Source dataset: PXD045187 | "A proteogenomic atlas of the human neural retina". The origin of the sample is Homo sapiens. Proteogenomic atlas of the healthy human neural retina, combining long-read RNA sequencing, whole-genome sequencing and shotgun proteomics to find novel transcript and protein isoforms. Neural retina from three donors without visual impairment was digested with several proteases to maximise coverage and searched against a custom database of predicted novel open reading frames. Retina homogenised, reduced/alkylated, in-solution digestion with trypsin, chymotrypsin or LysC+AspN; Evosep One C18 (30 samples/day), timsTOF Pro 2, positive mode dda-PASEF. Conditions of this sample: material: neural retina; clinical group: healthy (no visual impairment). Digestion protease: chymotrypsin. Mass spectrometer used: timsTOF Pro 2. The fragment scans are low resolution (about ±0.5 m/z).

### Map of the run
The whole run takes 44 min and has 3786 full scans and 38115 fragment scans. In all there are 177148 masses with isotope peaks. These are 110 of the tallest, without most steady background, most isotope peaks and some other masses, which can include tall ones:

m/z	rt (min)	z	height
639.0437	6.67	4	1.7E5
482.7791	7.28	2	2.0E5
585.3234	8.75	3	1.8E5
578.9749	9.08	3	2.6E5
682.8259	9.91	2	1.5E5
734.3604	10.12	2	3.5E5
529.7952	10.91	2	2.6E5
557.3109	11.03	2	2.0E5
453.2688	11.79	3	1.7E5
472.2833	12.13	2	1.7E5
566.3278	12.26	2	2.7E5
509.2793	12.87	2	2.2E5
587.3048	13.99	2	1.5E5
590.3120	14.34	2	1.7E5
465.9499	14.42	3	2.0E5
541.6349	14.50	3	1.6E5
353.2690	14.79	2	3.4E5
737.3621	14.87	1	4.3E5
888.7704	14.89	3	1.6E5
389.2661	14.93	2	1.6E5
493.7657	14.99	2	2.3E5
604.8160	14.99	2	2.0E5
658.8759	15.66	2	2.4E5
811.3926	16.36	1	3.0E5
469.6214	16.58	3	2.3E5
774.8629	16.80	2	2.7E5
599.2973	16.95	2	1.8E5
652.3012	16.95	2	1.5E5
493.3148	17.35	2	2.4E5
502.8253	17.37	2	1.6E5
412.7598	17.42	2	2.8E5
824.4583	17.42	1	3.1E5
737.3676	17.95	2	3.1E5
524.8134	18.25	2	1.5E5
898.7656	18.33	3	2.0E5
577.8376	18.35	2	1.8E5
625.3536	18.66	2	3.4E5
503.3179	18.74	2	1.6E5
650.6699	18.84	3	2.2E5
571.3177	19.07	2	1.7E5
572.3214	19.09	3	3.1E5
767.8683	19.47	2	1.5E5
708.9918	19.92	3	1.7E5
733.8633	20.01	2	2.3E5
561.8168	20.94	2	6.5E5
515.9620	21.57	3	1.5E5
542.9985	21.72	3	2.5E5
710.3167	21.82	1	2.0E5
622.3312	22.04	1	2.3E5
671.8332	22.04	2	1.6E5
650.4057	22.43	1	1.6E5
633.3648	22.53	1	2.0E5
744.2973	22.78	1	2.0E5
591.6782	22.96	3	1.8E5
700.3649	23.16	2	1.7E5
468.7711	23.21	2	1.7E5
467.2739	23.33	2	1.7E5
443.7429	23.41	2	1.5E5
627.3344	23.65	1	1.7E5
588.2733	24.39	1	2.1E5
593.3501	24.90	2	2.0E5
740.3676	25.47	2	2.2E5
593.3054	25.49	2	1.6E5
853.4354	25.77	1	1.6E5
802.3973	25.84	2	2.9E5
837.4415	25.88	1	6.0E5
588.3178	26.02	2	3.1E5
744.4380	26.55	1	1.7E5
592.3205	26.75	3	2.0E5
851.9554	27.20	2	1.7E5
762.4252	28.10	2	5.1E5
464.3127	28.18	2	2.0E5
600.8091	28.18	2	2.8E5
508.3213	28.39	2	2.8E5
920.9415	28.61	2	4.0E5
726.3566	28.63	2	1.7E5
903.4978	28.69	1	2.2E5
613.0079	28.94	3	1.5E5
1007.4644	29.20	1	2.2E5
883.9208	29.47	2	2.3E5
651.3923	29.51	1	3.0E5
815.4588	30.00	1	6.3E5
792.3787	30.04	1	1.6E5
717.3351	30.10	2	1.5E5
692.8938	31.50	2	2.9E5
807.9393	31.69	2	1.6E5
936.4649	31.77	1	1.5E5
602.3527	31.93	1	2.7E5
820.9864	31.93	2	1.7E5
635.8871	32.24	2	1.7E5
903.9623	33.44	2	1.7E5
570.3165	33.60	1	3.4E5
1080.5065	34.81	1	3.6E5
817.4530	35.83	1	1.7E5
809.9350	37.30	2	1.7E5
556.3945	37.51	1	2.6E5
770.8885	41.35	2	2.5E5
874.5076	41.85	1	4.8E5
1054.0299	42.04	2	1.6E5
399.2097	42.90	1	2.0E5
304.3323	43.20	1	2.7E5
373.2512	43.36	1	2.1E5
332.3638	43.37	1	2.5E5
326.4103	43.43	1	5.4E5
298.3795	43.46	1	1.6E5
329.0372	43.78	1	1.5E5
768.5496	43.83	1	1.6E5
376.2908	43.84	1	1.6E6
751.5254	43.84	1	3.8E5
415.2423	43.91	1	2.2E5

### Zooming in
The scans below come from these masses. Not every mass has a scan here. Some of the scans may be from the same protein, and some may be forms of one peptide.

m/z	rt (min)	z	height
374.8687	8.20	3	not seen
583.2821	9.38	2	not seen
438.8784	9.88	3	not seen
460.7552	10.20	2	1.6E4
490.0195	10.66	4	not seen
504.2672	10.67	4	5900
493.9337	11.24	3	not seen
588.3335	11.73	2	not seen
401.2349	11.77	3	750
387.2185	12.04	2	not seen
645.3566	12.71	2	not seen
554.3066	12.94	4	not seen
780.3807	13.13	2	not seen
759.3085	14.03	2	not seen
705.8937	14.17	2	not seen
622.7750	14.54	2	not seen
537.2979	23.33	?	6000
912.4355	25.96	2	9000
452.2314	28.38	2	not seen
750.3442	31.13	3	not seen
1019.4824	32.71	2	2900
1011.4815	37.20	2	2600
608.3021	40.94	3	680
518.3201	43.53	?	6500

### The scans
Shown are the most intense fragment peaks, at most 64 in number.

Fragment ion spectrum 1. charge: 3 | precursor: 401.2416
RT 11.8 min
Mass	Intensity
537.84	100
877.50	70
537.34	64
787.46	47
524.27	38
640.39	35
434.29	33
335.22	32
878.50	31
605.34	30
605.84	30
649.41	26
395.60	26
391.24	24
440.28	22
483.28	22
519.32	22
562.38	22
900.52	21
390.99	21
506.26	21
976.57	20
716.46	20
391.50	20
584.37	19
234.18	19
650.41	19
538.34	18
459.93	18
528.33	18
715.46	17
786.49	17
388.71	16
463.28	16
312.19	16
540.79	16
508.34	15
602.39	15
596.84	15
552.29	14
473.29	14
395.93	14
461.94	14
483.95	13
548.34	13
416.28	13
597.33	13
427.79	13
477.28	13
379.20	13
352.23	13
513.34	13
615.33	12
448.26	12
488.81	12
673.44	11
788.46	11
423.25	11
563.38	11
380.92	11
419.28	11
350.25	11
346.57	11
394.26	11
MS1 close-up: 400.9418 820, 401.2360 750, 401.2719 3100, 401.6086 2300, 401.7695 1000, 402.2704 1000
Fragment assignments: 234.18 -> y2+; 335.22 -> y3+; 395.60 -> parent-H2O+++; 416.28 -> y4-H2O+; 423.25 -> b4-NH3+; 434.29 -> y4+; 440.28 -> b4+; 488.81 -> y9++; 528.33 -> b10++ or y10-H2O++; 537.34 -> y10++; 562.38 -> y5+; 640.39 -> b6+; 649.41 -> y6+; 877.50 -> y8+; 878.50 -> y8+ iso1; 976.57 -> y9+
Best hit: KPVDLSKVTSK
Est. probability: 99%
Competing matches: none close
From: Microtubule-associated protein tau (MAPT, P10636)

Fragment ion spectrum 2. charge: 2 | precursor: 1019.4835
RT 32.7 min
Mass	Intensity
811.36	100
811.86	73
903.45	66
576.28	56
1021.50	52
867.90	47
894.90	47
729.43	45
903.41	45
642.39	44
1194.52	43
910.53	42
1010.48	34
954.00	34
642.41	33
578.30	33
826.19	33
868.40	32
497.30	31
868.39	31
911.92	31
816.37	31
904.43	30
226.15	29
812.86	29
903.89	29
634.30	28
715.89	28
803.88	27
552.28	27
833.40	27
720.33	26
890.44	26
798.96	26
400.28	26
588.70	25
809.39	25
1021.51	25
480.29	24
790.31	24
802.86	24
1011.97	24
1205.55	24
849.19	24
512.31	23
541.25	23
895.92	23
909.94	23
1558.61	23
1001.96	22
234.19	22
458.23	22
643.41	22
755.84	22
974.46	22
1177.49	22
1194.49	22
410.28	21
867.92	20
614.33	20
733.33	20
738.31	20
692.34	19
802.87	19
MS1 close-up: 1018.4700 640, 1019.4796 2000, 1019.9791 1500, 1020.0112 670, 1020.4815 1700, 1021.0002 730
Fragment assignments: 400.28 -> y4-NH3+; 458.23 -> b5-NH3+; 576.28 -> b6+; 642.39 -> y6+; 692.34 -> a8+; 720.33 -> b8+; 729.43 -> y7+; 816.37 -> b9-NH3+; 833.40 -> b9+; 1010.48 -> parent-H2O++; 1177.49 -> b12-NH3+; 1194.52 -> b12+; 1205.55 -> y11+
Best hit: SNVSSTGSIDM(+15.99)VDSPQLATL
Est. probability: 90%
Competing matches: none close
From: Microtubule-associated protein tau (MAPT, P10636)

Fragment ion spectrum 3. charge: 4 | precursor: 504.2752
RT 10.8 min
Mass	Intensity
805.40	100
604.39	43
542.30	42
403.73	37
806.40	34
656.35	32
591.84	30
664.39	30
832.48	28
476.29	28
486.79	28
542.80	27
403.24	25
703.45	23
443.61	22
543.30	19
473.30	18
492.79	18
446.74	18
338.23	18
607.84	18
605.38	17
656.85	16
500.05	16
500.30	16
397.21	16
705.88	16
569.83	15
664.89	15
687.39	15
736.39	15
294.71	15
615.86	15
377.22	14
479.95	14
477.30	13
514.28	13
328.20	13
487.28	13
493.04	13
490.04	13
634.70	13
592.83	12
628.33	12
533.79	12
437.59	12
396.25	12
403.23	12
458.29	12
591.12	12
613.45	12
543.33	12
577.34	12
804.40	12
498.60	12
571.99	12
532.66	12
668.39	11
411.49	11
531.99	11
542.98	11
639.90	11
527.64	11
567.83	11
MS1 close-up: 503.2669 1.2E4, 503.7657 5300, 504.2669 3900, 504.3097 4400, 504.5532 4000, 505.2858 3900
Fragment assignments: 476.29 -> y4+; 542.30 -> b11++; 591.84 -> b12++; 604.39 -> y5+; 605.38 -> y5+ iso1; 615.86 -> y12++; 656.35 -> b13++; 664.39 -> y13++; 687.39 -> b6+; 703.45 -> y6+; 705.88 -> b14++; 832.48 -> y7+
Best hit: GNIHHKPGGGQVEVKSEKL
Est. probability: 99%
Competing matches: none close
From: Microtubule-associated protein tau (MAPT, P10636)

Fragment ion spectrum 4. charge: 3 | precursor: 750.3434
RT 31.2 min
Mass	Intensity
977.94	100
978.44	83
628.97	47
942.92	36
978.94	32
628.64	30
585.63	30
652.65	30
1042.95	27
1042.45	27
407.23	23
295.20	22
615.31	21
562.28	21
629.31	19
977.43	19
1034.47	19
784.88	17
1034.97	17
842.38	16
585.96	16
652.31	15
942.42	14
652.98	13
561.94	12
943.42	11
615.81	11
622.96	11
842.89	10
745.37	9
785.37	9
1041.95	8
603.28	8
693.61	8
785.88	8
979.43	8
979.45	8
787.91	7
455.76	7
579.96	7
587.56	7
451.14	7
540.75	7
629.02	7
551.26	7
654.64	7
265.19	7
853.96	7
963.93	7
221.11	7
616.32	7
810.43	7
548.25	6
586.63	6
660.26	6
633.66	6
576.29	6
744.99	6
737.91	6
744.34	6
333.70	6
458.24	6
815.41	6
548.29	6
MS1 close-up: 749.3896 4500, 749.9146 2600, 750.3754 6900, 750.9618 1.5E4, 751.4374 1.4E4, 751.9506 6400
Fragment assignments: 295.20 -> y2+; 333.70 -> b6++; 407.23 -> b7++; 455.76 -> b8++; 548.25 -> y5-H2O+; 551.26 -> b5+; 562.28 -> b15+++; 585.63 -> b16+++; 615.31 -> b11++; 628.97 -> b17+++; 652.65 -> b18+++; 784.88 -> b14++; 842.38 -> b15++; 942.42 -> b17++; 977.94 -> b18++; 1034.47 -> b19++
Best hit: RGSIHDFPGFDPNQDAEALY
Est. probability: 99%
Competing matches: none close
From: Annexin A6 (ANXA6, P08133)

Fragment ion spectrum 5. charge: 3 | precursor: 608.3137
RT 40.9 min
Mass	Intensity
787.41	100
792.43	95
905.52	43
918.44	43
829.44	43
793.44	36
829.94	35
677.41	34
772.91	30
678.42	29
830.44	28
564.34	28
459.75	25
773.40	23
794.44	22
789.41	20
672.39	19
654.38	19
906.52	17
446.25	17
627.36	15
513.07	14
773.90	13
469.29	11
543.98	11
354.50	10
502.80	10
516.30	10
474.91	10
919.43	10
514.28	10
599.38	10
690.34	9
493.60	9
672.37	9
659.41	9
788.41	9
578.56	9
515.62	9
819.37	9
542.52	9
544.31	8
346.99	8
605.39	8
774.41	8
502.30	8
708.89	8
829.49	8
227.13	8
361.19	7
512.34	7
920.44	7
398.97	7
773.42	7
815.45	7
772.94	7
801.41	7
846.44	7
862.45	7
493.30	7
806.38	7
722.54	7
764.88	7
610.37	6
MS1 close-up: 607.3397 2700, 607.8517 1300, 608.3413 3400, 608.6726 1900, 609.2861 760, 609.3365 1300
Fragment assignments: 459.75 -> b8++; 516.30 -> b9++; 564.34 -> y4+; 654.38 -> b6-H2O+; 659.41 -> y5-H2O+; 672.39 -> b6+; 677.41 -> y5+; 772.91 -> b13++; 787.41 -> b7+; 788.41 -> b7+ iso1; 792.43 -> y6+; 793.44 -> y6+ iso1; 829.44 -> b14++; 862.45 -> y14++; 905.52 -> y7+; 906.52 -> y7+ iso1; 918.44 -> b8+; 919.43 -> b8+ iso1
Best hit: VSRSELDMLDIREIF
Est. probability: 99%
Competing matches: none close
From: Annexin A6 (ANXA6, P08133)

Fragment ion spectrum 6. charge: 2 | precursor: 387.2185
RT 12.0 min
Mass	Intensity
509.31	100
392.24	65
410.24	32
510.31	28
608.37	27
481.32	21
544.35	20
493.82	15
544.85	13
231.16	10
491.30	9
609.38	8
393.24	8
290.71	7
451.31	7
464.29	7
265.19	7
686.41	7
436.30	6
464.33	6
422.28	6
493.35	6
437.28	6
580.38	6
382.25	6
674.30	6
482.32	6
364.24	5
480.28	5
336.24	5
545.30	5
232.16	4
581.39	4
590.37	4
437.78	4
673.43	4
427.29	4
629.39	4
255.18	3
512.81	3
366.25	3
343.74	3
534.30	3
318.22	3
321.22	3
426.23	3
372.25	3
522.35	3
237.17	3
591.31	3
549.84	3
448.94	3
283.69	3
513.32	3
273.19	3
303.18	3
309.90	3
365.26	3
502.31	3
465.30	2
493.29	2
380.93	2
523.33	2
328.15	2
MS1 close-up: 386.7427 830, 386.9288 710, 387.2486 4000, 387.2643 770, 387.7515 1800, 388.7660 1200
Fragment assignments: 255.18 -> b3-H2O+; 265.19 -> y2+; 273.19 -> b3+; 364.24 -> y3+; 392.24 -> b4-H2O+; 410.24 -> b4+; 481.32 -> a5+; 491.30 -> b5-H2O+; 509.31 -> b5+; 510.31 -> b5+ iso1; 590.37 -> b6-H2O+; 608.37 -> b6+; 609.38 -> b6+ iso1; 629.39 -> y5+; 686.41 -> y6+
Best hit: SGKHVVF
Est. probability: 99%
Competing matches: none close
From: Small ribosomal subunit protein eS7 (RPS7, P62081)

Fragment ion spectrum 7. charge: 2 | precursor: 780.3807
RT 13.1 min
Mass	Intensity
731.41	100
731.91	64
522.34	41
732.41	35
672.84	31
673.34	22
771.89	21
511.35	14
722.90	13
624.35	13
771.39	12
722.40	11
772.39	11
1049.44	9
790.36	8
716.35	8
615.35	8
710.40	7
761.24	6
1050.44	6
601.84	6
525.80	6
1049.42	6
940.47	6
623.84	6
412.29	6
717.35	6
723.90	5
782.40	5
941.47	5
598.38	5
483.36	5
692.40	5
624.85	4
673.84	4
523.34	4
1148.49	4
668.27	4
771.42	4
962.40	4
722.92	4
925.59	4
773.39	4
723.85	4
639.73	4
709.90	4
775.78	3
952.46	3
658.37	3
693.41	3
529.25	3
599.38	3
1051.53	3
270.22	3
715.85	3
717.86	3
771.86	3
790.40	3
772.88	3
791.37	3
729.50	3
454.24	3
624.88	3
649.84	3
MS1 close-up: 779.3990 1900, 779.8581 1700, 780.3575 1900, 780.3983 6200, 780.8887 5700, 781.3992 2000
Fragment assignments: 412.29 -> b4+; 483.36 -> a5+; 511.35 -> b5+; 522.34 -> y4+; 523.34 -> y4+ iso1; 598.38 -> b6+; 672.84 -> y12++; 692.40 -> y6-H3PO4+; 716.35 -> y13++; 731.41 -> parent-H3PO4++; 771.39 -> parent-H2O++; 790.36 -> y6+; 940.47 -> b10-H3PO4+; 962.40 -> y8+; 1049.44 -> y9+; 1148.49 -> y10+
Best hit: KSPVVSGDTS(+79.97)PRHL
Est. probability: 95%
Competing matches: none close
From: Microtubule-associated protein tau (MAPT, P10636)

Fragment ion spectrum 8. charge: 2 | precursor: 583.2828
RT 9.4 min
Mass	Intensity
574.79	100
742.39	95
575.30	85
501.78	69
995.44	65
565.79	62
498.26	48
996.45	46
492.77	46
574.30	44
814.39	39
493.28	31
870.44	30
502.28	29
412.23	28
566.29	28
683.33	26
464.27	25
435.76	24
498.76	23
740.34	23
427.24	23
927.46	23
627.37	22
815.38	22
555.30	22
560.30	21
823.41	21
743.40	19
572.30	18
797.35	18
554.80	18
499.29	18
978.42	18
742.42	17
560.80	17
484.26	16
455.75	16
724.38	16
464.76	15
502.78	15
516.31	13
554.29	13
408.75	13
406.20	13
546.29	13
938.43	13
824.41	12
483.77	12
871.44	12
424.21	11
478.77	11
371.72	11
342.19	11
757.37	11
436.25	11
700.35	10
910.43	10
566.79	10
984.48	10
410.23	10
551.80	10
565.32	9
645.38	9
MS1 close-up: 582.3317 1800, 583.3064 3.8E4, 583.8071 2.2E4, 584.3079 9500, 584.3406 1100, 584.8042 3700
Fragment assignments: 406.20 -> y4-H2O+; 412.23 -> y7++; 424.21 -> y4+; 492.77 -> b10++; 498.26 -> y9++; 554.80 -> y10++; 574.30 -> parent-H2O++; 627.37 -> b6+; 724.38 -> b7-H2O+; 742.39 -> b7+; 823.41 -> y7+; 824.41 -> y7+ iso1; 870.44 -> b8+; 871.44 -> b8+ iso1; 910.43 -> b9-NH3+; 927.46 -> b9+; 938.43 -> y8+; 978.42 -> y9-NH3+; 984.48 -> b10+; 995.44 -> y9+; 996.45 -> y9+ iso1
Best hit: GLGDRKDQGGY
Est. probability: 99%
Competing matches: none close
From: Microtubule-associated protein tau (MAPT, P10636)

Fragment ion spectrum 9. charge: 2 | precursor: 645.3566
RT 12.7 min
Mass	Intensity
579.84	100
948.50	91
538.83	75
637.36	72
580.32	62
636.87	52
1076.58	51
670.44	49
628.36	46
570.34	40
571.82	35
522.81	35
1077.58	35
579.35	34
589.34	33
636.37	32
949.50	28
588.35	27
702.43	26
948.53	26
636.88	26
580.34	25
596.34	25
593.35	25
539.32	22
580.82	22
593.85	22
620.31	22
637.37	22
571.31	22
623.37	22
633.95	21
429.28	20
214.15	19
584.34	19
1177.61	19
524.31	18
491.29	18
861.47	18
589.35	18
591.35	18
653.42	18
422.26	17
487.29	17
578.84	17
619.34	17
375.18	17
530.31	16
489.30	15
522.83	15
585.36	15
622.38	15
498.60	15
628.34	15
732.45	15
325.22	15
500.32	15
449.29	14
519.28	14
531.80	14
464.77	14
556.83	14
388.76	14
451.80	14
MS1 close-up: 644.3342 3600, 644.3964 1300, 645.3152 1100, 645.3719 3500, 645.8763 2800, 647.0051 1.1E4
Fragment assignments: 214.15 -> b2+; 325.22 -> b3-NH3+; 375.18 -> y3+; 429.28 -> b4+; 522.81 -> b10++; 538.83 -> y10++; 539.32 -> b5-H2O+; 588.35 -> y11++; 620.31 -> y6+; 636.37 -> parent-H2O++; 653.42 -> b6-NH3+; 670.44 -> b6+; 861.47 -> y8+; 948.50 -> y9+; 1076.58 -> y10+; 1077.58 -> y10+ iso1
Best hit: NVKSKIGSTENL
Est. probability: 99%
Competing matches: none close
From: Microtubule-associated protein tau (MAPT, P10636)

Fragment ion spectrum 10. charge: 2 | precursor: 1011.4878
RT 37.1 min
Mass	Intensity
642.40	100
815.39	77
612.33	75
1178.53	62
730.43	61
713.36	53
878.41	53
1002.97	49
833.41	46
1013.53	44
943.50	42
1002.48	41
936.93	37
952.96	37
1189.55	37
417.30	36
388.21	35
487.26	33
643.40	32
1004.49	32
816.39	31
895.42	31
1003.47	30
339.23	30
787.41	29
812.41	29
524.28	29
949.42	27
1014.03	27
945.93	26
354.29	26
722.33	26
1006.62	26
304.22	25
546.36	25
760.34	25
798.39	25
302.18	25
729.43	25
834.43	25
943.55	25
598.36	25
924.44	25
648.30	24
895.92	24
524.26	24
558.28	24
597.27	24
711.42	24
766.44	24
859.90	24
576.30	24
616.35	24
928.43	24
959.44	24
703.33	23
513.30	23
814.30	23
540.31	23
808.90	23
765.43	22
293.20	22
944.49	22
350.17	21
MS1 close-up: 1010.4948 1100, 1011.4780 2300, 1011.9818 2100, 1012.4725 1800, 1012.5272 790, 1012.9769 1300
Compared with scan 2, this peptide measures about 15.99 Da lighter. Recurring here: that scan's b6+, b9+, y6+ and y7+. Shifted by that mass: scan 2's b12+ to 1178.53, y11+ to 1189.55.
Fragment assignments: 304.22 -> y3+; 388.21 -> b4+; 417.30 -> y4+; 558.28 -> b6-H2O+; 576.30 -> b6+; 616.35 -> b7-NH3+; 642.40 -> y6+; 643.40 -> y6+ iso1; 703.33 -> b8-NH3+; 711.42 -> y7-H2O+; 729.43 -> y7+; 815.39 -> b9-H2O+; 816.39 -> b9-H2O+ iso1; 833.41 -> b9+; 834.43 -> b9+ iso1; 943.50 -> y9+; 1002.48 -> parent-H2O++; 1178.53 -> b12+; 1189.55 -> y11+
Best hit: SNVSSTGSIDMVDSPQLATL
Est. probability: 90%
Competing matches: none close
From: Microtubule-associated protein tau (MAPT, P10636)

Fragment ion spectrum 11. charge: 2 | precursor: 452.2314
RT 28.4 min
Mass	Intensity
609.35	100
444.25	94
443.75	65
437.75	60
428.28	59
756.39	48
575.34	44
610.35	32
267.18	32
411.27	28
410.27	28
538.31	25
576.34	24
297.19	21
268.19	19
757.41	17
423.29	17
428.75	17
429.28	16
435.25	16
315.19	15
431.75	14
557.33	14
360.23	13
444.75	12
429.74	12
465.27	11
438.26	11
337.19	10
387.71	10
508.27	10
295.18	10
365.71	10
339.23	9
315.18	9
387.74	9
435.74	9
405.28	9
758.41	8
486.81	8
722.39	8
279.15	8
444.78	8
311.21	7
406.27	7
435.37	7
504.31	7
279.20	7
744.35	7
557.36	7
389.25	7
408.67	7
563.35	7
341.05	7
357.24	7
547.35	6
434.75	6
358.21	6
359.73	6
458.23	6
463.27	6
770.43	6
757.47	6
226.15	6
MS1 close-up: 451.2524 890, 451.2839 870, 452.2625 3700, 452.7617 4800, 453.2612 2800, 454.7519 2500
Fragment assignments: 267.18 -> a2+; 295.18 -> b2+ or y2+; 405.28 -> y3-H2O+; 423.29 -> y3+; 463.27 -> b4-H2O+; 538.31 -> y4+; 609.35 -> y5+; 610.35 -> y5+ iso1; 722.39 -> b6+; 756.39 -> y6+; 757.41 -> y6+ iso1
Best hit: FFADKLY
Est. probability: 99%
Competing matches: none close
From: Annexin A6 (ANXA6, P08133)

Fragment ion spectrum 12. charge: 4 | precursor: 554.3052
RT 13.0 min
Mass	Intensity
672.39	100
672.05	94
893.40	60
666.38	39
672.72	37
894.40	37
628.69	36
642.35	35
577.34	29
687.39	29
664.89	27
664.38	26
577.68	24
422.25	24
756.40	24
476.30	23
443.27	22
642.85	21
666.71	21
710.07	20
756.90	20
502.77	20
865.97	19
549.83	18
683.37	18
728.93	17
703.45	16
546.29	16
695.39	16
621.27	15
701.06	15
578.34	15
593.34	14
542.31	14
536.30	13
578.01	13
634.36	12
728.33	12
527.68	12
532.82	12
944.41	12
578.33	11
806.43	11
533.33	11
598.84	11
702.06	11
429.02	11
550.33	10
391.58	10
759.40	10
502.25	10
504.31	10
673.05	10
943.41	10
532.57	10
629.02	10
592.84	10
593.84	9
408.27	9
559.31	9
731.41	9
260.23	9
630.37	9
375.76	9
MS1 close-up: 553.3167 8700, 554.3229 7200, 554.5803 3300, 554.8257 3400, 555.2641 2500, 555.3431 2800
Relative to scan 3, the neutral mass is about 200.12 Da heavier. Shared peaks include scan 3's y4+, y6+ and y13++. Shifted by that mass, divided by the ion's charge: that scan's b11++ to 642.35 (b13++ here), b13++ to 756.40 (b15++ here).
Fragment assignments: 260.23 -> y2+; 476.30 -> y4+; 642.35 -> b13++; 664.38 -> y13++; 672.39 -> y19+++; 703.45 -> y6+; 728.33 -> y14++; 756.40 -> b15++; 759.40 -> b7+
Best hit: SLGNIHHKPGGGQVEVKSEKL
Est. probability: 99%
Competing matches: none close
From: Microtubule-associated protein tau (MAPT, P10636)

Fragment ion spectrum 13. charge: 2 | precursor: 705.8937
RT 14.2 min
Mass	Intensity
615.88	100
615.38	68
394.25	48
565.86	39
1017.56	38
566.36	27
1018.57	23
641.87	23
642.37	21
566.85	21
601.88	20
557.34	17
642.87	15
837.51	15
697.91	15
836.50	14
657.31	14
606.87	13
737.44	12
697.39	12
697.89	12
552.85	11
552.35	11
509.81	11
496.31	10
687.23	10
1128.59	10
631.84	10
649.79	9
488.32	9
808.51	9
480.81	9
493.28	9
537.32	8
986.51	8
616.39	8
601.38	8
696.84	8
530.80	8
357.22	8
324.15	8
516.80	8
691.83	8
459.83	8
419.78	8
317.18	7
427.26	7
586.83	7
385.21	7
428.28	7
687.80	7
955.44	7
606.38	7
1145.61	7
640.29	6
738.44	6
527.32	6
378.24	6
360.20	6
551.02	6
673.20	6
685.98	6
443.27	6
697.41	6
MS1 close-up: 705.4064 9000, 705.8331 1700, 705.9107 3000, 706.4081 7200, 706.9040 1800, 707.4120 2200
Fragment assignments: 394.25 -> y3+ or b3+; 565.86 -> b11++; 615.38 -> b12++; 641.87 -> y12++; 696.84 -> parent-H2O++; 1017.56 -> y10+; 1018.57 -> y10+ iso1; 1128.59 -> y11-NH3+; 1145.61 -> y11+
Best hit: KHQPGGGKVQIVY
Est. probability: 98%
Competing matches: none close
From: a variant or close relative of Microtubule-associated protein tau (MAPT, P10636)

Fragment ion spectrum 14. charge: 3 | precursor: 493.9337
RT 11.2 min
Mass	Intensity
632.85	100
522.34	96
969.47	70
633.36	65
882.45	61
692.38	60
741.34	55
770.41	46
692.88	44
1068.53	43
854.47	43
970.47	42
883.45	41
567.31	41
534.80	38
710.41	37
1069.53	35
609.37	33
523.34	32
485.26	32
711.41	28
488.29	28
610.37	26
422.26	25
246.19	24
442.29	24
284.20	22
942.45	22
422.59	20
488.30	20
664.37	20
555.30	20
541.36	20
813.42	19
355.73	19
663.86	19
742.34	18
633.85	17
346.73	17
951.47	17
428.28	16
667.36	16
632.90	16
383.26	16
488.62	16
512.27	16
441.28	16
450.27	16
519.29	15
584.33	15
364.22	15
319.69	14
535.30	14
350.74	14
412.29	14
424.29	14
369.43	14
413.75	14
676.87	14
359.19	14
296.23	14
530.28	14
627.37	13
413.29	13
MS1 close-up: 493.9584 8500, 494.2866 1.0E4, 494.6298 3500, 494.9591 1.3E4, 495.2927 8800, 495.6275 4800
Against scan 7, this peptide measures about 79.97 Da lighter. Recurring here: that scan's b4+ and y4+. Shifted by that mass, divided by the ion's charge: scan 7's y6+ to 710.41, y8+ to 882.45, y9+ to 969.47, y10+ to 1068.53, y12++ to 632.85.
Fragment assignments: 355.73 -> y6++; 412.29 -> b4+; 485.26 -> y9++; 488.29 -> parent-H2O+++; 519.29 -> b11-H2O++; 522.34 -> y4+; 523.34 -> y4+ iso1; 534.80 -> y10++; 584.33 -> y11++; 609.37 -> y5+; 632.85 -> y12++; 710.41 -> y6+; 770.41 -> b8+; 882.45 -> y8+; 883.45 -> y8+ iso1; 969.47 -> y9+; 970.47 -> y9+ iso1; 1068.53 -> y10+; 1069.53 -> y10+ iso1
Best hit: KSPVVSGDTSPRHL
Est. probability: 99%
Competing matches: none close
From: Microtubule-associated protein tau (MAPT, P10636)

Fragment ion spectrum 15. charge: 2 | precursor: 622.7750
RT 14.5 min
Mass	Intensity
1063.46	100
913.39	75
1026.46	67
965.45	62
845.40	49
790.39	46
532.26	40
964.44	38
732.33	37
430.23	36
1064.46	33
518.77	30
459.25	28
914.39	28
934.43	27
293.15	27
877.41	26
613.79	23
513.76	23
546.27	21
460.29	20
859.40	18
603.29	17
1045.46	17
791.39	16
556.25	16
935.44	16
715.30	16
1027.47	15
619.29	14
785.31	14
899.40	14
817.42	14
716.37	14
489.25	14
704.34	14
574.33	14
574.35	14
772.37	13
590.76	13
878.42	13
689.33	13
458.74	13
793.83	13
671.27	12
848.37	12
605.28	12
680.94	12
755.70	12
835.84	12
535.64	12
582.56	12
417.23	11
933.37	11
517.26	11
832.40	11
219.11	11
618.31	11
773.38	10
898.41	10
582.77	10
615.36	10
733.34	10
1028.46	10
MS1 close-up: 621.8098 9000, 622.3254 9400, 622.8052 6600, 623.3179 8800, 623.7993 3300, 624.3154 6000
Fragment assignments: 219.11 -> b2+; 293.15 -> y2-H2O+; 460.29 -> b4+; 513.76 -> y9++; 532.26 -> b10++; 556.25 -> y5+; 574.33 -> b5+; 613.79 -> parent-H2O++; 671.27 -> y6+; 689.33 -> b6+; 772.37 -> b7-H2O+; 785.31 -> y7+; 790.39 -> b7+; 791.39 -> b7+ iso1; 859.40 -> b8-H2O+; 877.41 -> b8+; 878.42 -> b8+ iso1; 913.39 -> y8+; 914.39 -> y8+ iso1; 934.43 -> b9+; 935.44 -> b9+ iso1; 1026.46 -> y9+; 1027.47 -> y9+ iso1; 1045.46 -> b10-H2O+; 1063.46 -> b10+; 1064.46 -> b10+ iso1
Best hit: SMIKNDTSGEY
Est. probability: 99%
Competing matches: none close
From: Annexin A6 (ANXA6, P08133)

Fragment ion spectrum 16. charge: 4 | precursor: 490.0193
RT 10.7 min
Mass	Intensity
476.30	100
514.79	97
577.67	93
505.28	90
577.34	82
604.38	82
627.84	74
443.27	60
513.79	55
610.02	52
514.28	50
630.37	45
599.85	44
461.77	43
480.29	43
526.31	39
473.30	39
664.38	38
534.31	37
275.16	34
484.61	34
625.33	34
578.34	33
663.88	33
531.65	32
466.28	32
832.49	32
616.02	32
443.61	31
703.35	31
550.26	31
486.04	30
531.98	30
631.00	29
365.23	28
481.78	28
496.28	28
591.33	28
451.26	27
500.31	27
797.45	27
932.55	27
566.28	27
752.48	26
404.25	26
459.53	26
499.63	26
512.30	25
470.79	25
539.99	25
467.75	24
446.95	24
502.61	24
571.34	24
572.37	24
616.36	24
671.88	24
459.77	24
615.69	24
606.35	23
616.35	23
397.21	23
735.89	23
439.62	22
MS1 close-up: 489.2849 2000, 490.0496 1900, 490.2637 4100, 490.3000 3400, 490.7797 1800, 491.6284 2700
Compared with scan 3, the neutral mass is about 57.02 Da lighter. Recurring here: that scan's y4+, y5+, y6+, y7+, y12++ and y13++. Shifted by that mass, divided by the ion's charge: scan 3's b6+ to 630.37 (b5+ here), b11++ to 513.79 (b10++ here), b13++ to 627.84 (b12++ here).
Fragment assignments: 365.23 -> b3+; 476.30 -> y4+; 513.79 -> b10++; 531.98 -> y15+++; 577.67 -> y16+++; 604.38 -> y5+; 616.02 -> y12++; 627.84 -> b12++; 630.37 -> b5+; 664.38 -> y13++; 703.35 -> y6+; 832.49 -> y7+
Best hit: NIHHKPGGGQVEVKSEKL
Est. probability: 99%
Competing matches: none close
From: Microtubule-associated protein tau (MAPT, P10636)

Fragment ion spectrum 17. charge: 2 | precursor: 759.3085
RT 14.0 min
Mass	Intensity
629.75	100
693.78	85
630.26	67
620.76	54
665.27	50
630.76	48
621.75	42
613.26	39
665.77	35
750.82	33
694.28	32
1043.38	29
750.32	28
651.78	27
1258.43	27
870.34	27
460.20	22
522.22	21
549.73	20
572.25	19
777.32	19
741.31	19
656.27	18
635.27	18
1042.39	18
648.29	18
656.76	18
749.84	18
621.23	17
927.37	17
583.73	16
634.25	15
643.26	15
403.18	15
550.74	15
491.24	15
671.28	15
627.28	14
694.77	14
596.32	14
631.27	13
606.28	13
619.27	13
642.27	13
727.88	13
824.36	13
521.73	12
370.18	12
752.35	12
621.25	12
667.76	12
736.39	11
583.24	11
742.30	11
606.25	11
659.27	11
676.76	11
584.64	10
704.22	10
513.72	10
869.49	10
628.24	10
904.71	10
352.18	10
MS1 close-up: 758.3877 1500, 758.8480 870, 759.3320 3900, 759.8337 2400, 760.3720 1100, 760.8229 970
Fragment assignments: 352.18 -> b3-H2O+; 370.18 -> b3+; 613.26 -> b5+; 629.75 -> b11++; 643.26 -> y12++; 648.29 -> y7+; 665.27 -> b12++; 693.78 -> b13++; 741.31 -> b6+; 742.30 -> b6+ iso1; 750.32 -> parent-H2O++; 777.32 -> y8+; 870.34 -> b7+; 927.37 -> b8+; 1042.39 -> b9+; 1258.43 -> b11+
Best hit: TMHQDQEGDTDAGL
Est. probability: 99%
Competing matches: none close
From: Microtubule-associated protein tau (MAPT, P10636)

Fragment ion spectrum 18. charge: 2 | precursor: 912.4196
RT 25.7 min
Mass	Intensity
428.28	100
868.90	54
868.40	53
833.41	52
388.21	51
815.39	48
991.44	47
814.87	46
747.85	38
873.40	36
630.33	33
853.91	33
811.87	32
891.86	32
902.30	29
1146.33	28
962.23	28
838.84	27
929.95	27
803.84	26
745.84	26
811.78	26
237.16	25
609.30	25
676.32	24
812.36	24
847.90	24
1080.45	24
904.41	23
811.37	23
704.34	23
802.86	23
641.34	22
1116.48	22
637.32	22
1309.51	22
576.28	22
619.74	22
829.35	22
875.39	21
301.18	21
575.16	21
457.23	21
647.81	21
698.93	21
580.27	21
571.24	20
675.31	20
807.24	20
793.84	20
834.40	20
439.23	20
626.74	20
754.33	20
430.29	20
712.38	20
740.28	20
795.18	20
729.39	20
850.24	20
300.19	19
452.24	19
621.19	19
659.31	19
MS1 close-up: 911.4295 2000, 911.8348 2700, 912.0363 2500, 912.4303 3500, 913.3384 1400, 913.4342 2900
Against scan 2, the neutral mass is about 214.13 Da lighter. Shared peaks include that scan's b6+ and b9+. Moved by the same mass: that scan's y6+ to 428.28 (y4+ here), y11+ to 991.44 (y9+ here).
Fragment assignments: 301.18 -> b3+; 388.21 -> b4+; 428.28 -> y4+; 457.23 -> b5-H2O+; 576.28 -> b6+; 630.33 -> y6+; 712.38 -> y7-NH3+; 729.39 -> y7+; 815.39 -> b9-H2O+; 833.41 -> b9+; 834.40 -> b9+ iso1; 991.44 -> y9+; 1309.51 -> b13+
Best hit: SNVSSTGSIDM(+15.99)VDSPQLA
Est. probability: 90%
Competing matches: none close
From: Microtubule-associated protein tau (MAPT, P10636)

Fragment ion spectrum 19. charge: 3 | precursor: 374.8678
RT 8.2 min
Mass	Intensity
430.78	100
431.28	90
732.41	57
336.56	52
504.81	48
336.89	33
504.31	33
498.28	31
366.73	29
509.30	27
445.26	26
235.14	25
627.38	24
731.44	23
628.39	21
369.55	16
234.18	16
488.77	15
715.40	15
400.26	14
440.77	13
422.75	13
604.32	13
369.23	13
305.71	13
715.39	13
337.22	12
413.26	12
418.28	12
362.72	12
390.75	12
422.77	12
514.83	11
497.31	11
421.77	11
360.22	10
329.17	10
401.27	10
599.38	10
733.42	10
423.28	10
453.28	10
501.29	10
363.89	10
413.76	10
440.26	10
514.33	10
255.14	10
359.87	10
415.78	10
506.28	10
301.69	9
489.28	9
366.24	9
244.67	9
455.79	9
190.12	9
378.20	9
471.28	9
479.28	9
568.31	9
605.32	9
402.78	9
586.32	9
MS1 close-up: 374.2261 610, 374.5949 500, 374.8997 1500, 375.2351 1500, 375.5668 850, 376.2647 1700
Fragment assignments: 234.18 -> y2+; 235.14 -> a2+; 336.56 -> y8+++; 366.73 -> y6++; 430.78 -> y7++; 445.26 -> b7++; 488.77 -> b8++; 504.31 -> y8++; 506.28 -> b4+; 732.41 -> y6+; 733.42 -> y6+ iso1
Best hit: DFKDRVQSK
Est. probability: 99%
Competing matches: none close
From: Microtubule-associated protein tau (MAPT, P10636)

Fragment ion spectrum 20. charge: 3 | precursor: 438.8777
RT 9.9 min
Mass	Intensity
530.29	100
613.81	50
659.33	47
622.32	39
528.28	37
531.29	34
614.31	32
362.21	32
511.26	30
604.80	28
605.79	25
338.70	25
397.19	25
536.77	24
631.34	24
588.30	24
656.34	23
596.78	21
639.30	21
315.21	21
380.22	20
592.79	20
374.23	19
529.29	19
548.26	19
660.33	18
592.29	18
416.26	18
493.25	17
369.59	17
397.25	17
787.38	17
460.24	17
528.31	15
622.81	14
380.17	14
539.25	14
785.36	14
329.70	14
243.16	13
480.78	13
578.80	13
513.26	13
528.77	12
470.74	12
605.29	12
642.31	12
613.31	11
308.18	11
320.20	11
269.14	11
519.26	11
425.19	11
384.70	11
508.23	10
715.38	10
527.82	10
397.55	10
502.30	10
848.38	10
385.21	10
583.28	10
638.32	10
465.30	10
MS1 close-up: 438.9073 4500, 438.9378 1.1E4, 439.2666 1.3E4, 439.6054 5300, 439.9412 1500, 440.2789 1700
Fragment assignments: 243.16 -> y2-NH3+; 315.21 -> b3+; 397.19 -> y3+; 416.26 -> b4+; 511.26 -> y4-NH3+; 528.28 -> y4+; 530.29 -> b5+; 531.29 -> b5+ iso1; 578.80 -> y9++; 592.29 -> b10++; 622.32 -> y10++; 656.34 -> y5+; 659.33 -> b6+; 660.33 -> b6+ iso1; 785.36 -> y6+; 787.38 -> b7+
Best hit: ASRTNEQMHQL
Est. probability: 99%
Competing matches: none close
From: Annexin A6 (ANXA6, P08133)

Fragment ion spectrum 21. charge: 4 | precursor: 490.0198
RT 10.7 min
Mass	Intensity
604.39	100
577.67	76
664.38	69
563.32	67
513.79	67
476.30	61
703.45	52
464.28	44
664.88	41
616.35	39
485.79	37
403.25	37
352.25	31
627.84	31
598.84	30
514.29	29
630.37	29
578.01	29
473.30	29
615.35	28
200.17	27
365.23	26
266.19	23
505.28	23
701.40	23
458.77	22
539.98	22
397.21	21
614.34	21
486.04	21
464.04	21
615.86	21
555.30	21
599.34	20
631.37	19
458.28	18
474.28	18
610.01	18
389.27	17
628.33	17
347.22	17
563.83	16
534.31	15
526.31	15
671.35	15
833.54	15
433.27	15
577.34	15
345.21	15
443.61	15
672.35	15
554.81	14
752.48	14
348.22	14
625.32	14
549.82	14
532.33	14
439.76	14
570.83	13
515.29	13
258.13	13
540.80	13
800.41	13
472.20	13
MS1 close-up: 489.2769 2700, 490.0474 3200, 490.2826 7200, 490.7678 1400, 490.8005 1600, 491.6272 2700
The same precursor as scan 16 and at about the same time. Shared peaks include that scan's b10++, b12++, y4+, y5+, y6+, y12++, y13++ and y16+++.
Fragment assignments: 200.17 -> a2+; 347.22 -> b3-H2O+; 352.25 -> y6++; 365.23 -> b3+; 389.27 -> y3+; 458.28 -> y4-H2O+; 476.30 -> y4+; 485.79 -> parent-H2O++++; 513.79 -> b10++; 563.32 -> b11++; 577.67 -> y16+++; 604.39 -> y5+; 615.86 -> y12++; 627.84 -> b12++; 630.37 -> b5+; 664.38 -> y13++; 703.45 -> y6+
Best hit: NIHHKPGGGQVEVKSEKL
Est. probability: 99%
Competing matches: none close
From: Microtubule-associated protein tau (MAPT, P10636)

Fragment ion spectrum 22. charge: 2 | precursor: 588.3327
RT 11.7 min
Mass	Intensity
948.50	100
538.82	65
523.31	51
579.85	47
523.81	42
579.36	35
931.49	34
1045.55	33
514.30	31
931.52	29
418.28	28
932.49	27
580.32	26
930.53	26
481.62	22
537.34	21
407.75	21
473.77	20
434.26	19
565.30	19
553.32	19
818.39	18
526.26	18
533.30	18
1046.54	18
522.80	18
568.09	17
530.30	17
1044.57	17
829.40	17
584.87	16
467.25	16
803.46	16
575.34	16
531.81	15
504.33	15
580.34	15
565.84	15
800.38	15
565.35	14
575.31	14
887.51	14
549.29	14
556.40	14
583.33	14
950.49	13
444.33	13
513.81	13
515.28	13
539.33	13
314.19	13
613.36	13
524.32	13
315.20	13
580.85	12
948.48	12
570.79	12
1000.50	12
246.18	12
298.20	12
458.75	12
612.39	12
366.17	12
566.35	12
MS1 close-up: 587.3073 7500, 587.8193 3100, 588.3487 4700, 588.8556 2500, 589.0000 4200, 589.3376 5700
Compared with scan 9, this peptide measures about 114.05 Da lighter. Recurring here: that scan's y9+ and y10++. Moved by the same mass: scan 9's b6+ to 556.40 (b5+ here).
Fragment assignments: 246.18 -> y2+; 298.20 -> b3-NH3+; 538.82 -> y10++; 556.40 -> b5+; 579.36 -> parent-H2O++; 613.36 -> b6+; 930.53 -> b9+; 931.52 -> y9-NH3+; 948.50 -> y9+; 1044.57 -> b10+
Best hit: VKSKIGSTENL
Est. probability: 99%
Competing matches: none close
From: Microtubule-associated protein tau (MAPT, P10636)

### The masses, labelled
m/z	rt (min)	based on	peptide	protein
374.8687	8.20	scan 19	DFKDRVQSK	MAPT
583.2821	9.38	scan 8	GLGDRKDQGGY	MAPT
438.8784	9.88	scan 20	ASRTNEQMHQL	ANXA6
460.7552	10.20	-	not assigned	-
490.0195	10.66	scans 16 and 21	NIHHKPGGGQVEVKSEKL	MAPT
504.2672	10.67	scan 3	GNIHHKPGGGQVEVKSEKL	MAPT
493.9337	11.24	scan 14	KSPVVSGDTSPRHL	MAPT
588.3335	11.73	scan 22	VKSKIGSTENL	MAPT
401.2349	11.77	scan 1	KPVDLSKVTSK	MAPT
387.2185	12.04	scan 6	SGKHVVF	RPS7
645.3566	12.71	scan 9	NVKSKIGSTENL	MAPT
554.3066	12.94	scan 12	SLGNIHHKPGGGQVEVKSEKL	MAPT
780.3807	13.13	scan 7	KSPVVSGDTS(+79.97)PRHL	MAPT
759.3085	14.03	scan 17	TMHQDQEGDTDAGL	MAPT
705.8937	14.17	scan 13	KHQPGGGKVQIVY	a variant or close relative of MAPT
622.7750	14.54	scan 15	SMIKNDTSGEY	ANXA6
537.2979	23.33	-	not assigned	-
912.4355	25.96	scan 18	SNVSSTGSIDM(+15.99)VDSPQLA	MAPT
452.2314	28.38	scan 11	FFADKLY	ANXA6
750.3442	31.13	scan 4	RGSIHDFPGFDPNQDAEALY	ANXA6
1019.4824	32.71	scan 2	SNVSSTGSIDM(+15.99)VDSPQLATL	MAPT
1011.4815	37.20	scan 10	SNVSSTGSIDMVDSPQLATL	MAPT
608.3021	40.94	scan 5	VSRSELDMLDIREIF	ANXA6
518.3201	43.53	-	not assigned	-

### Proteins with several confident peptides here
- Scans 1, 2, 3, 7, 8, 9, 10, 12, 13, 14, 16, 17, 18, 19, 21 and 22: 13 peptides of Microtubule-associated protein tau (MAPT, P10636) or of its close relatives.
- Scans 4, 5, 11, 15 and 20: 5 peptides of Annexin A6 (ANXA6, P08133). These scans cover residues 11-30, 120-130, 279-293, 303-313 and 603-609 of its 673 residues.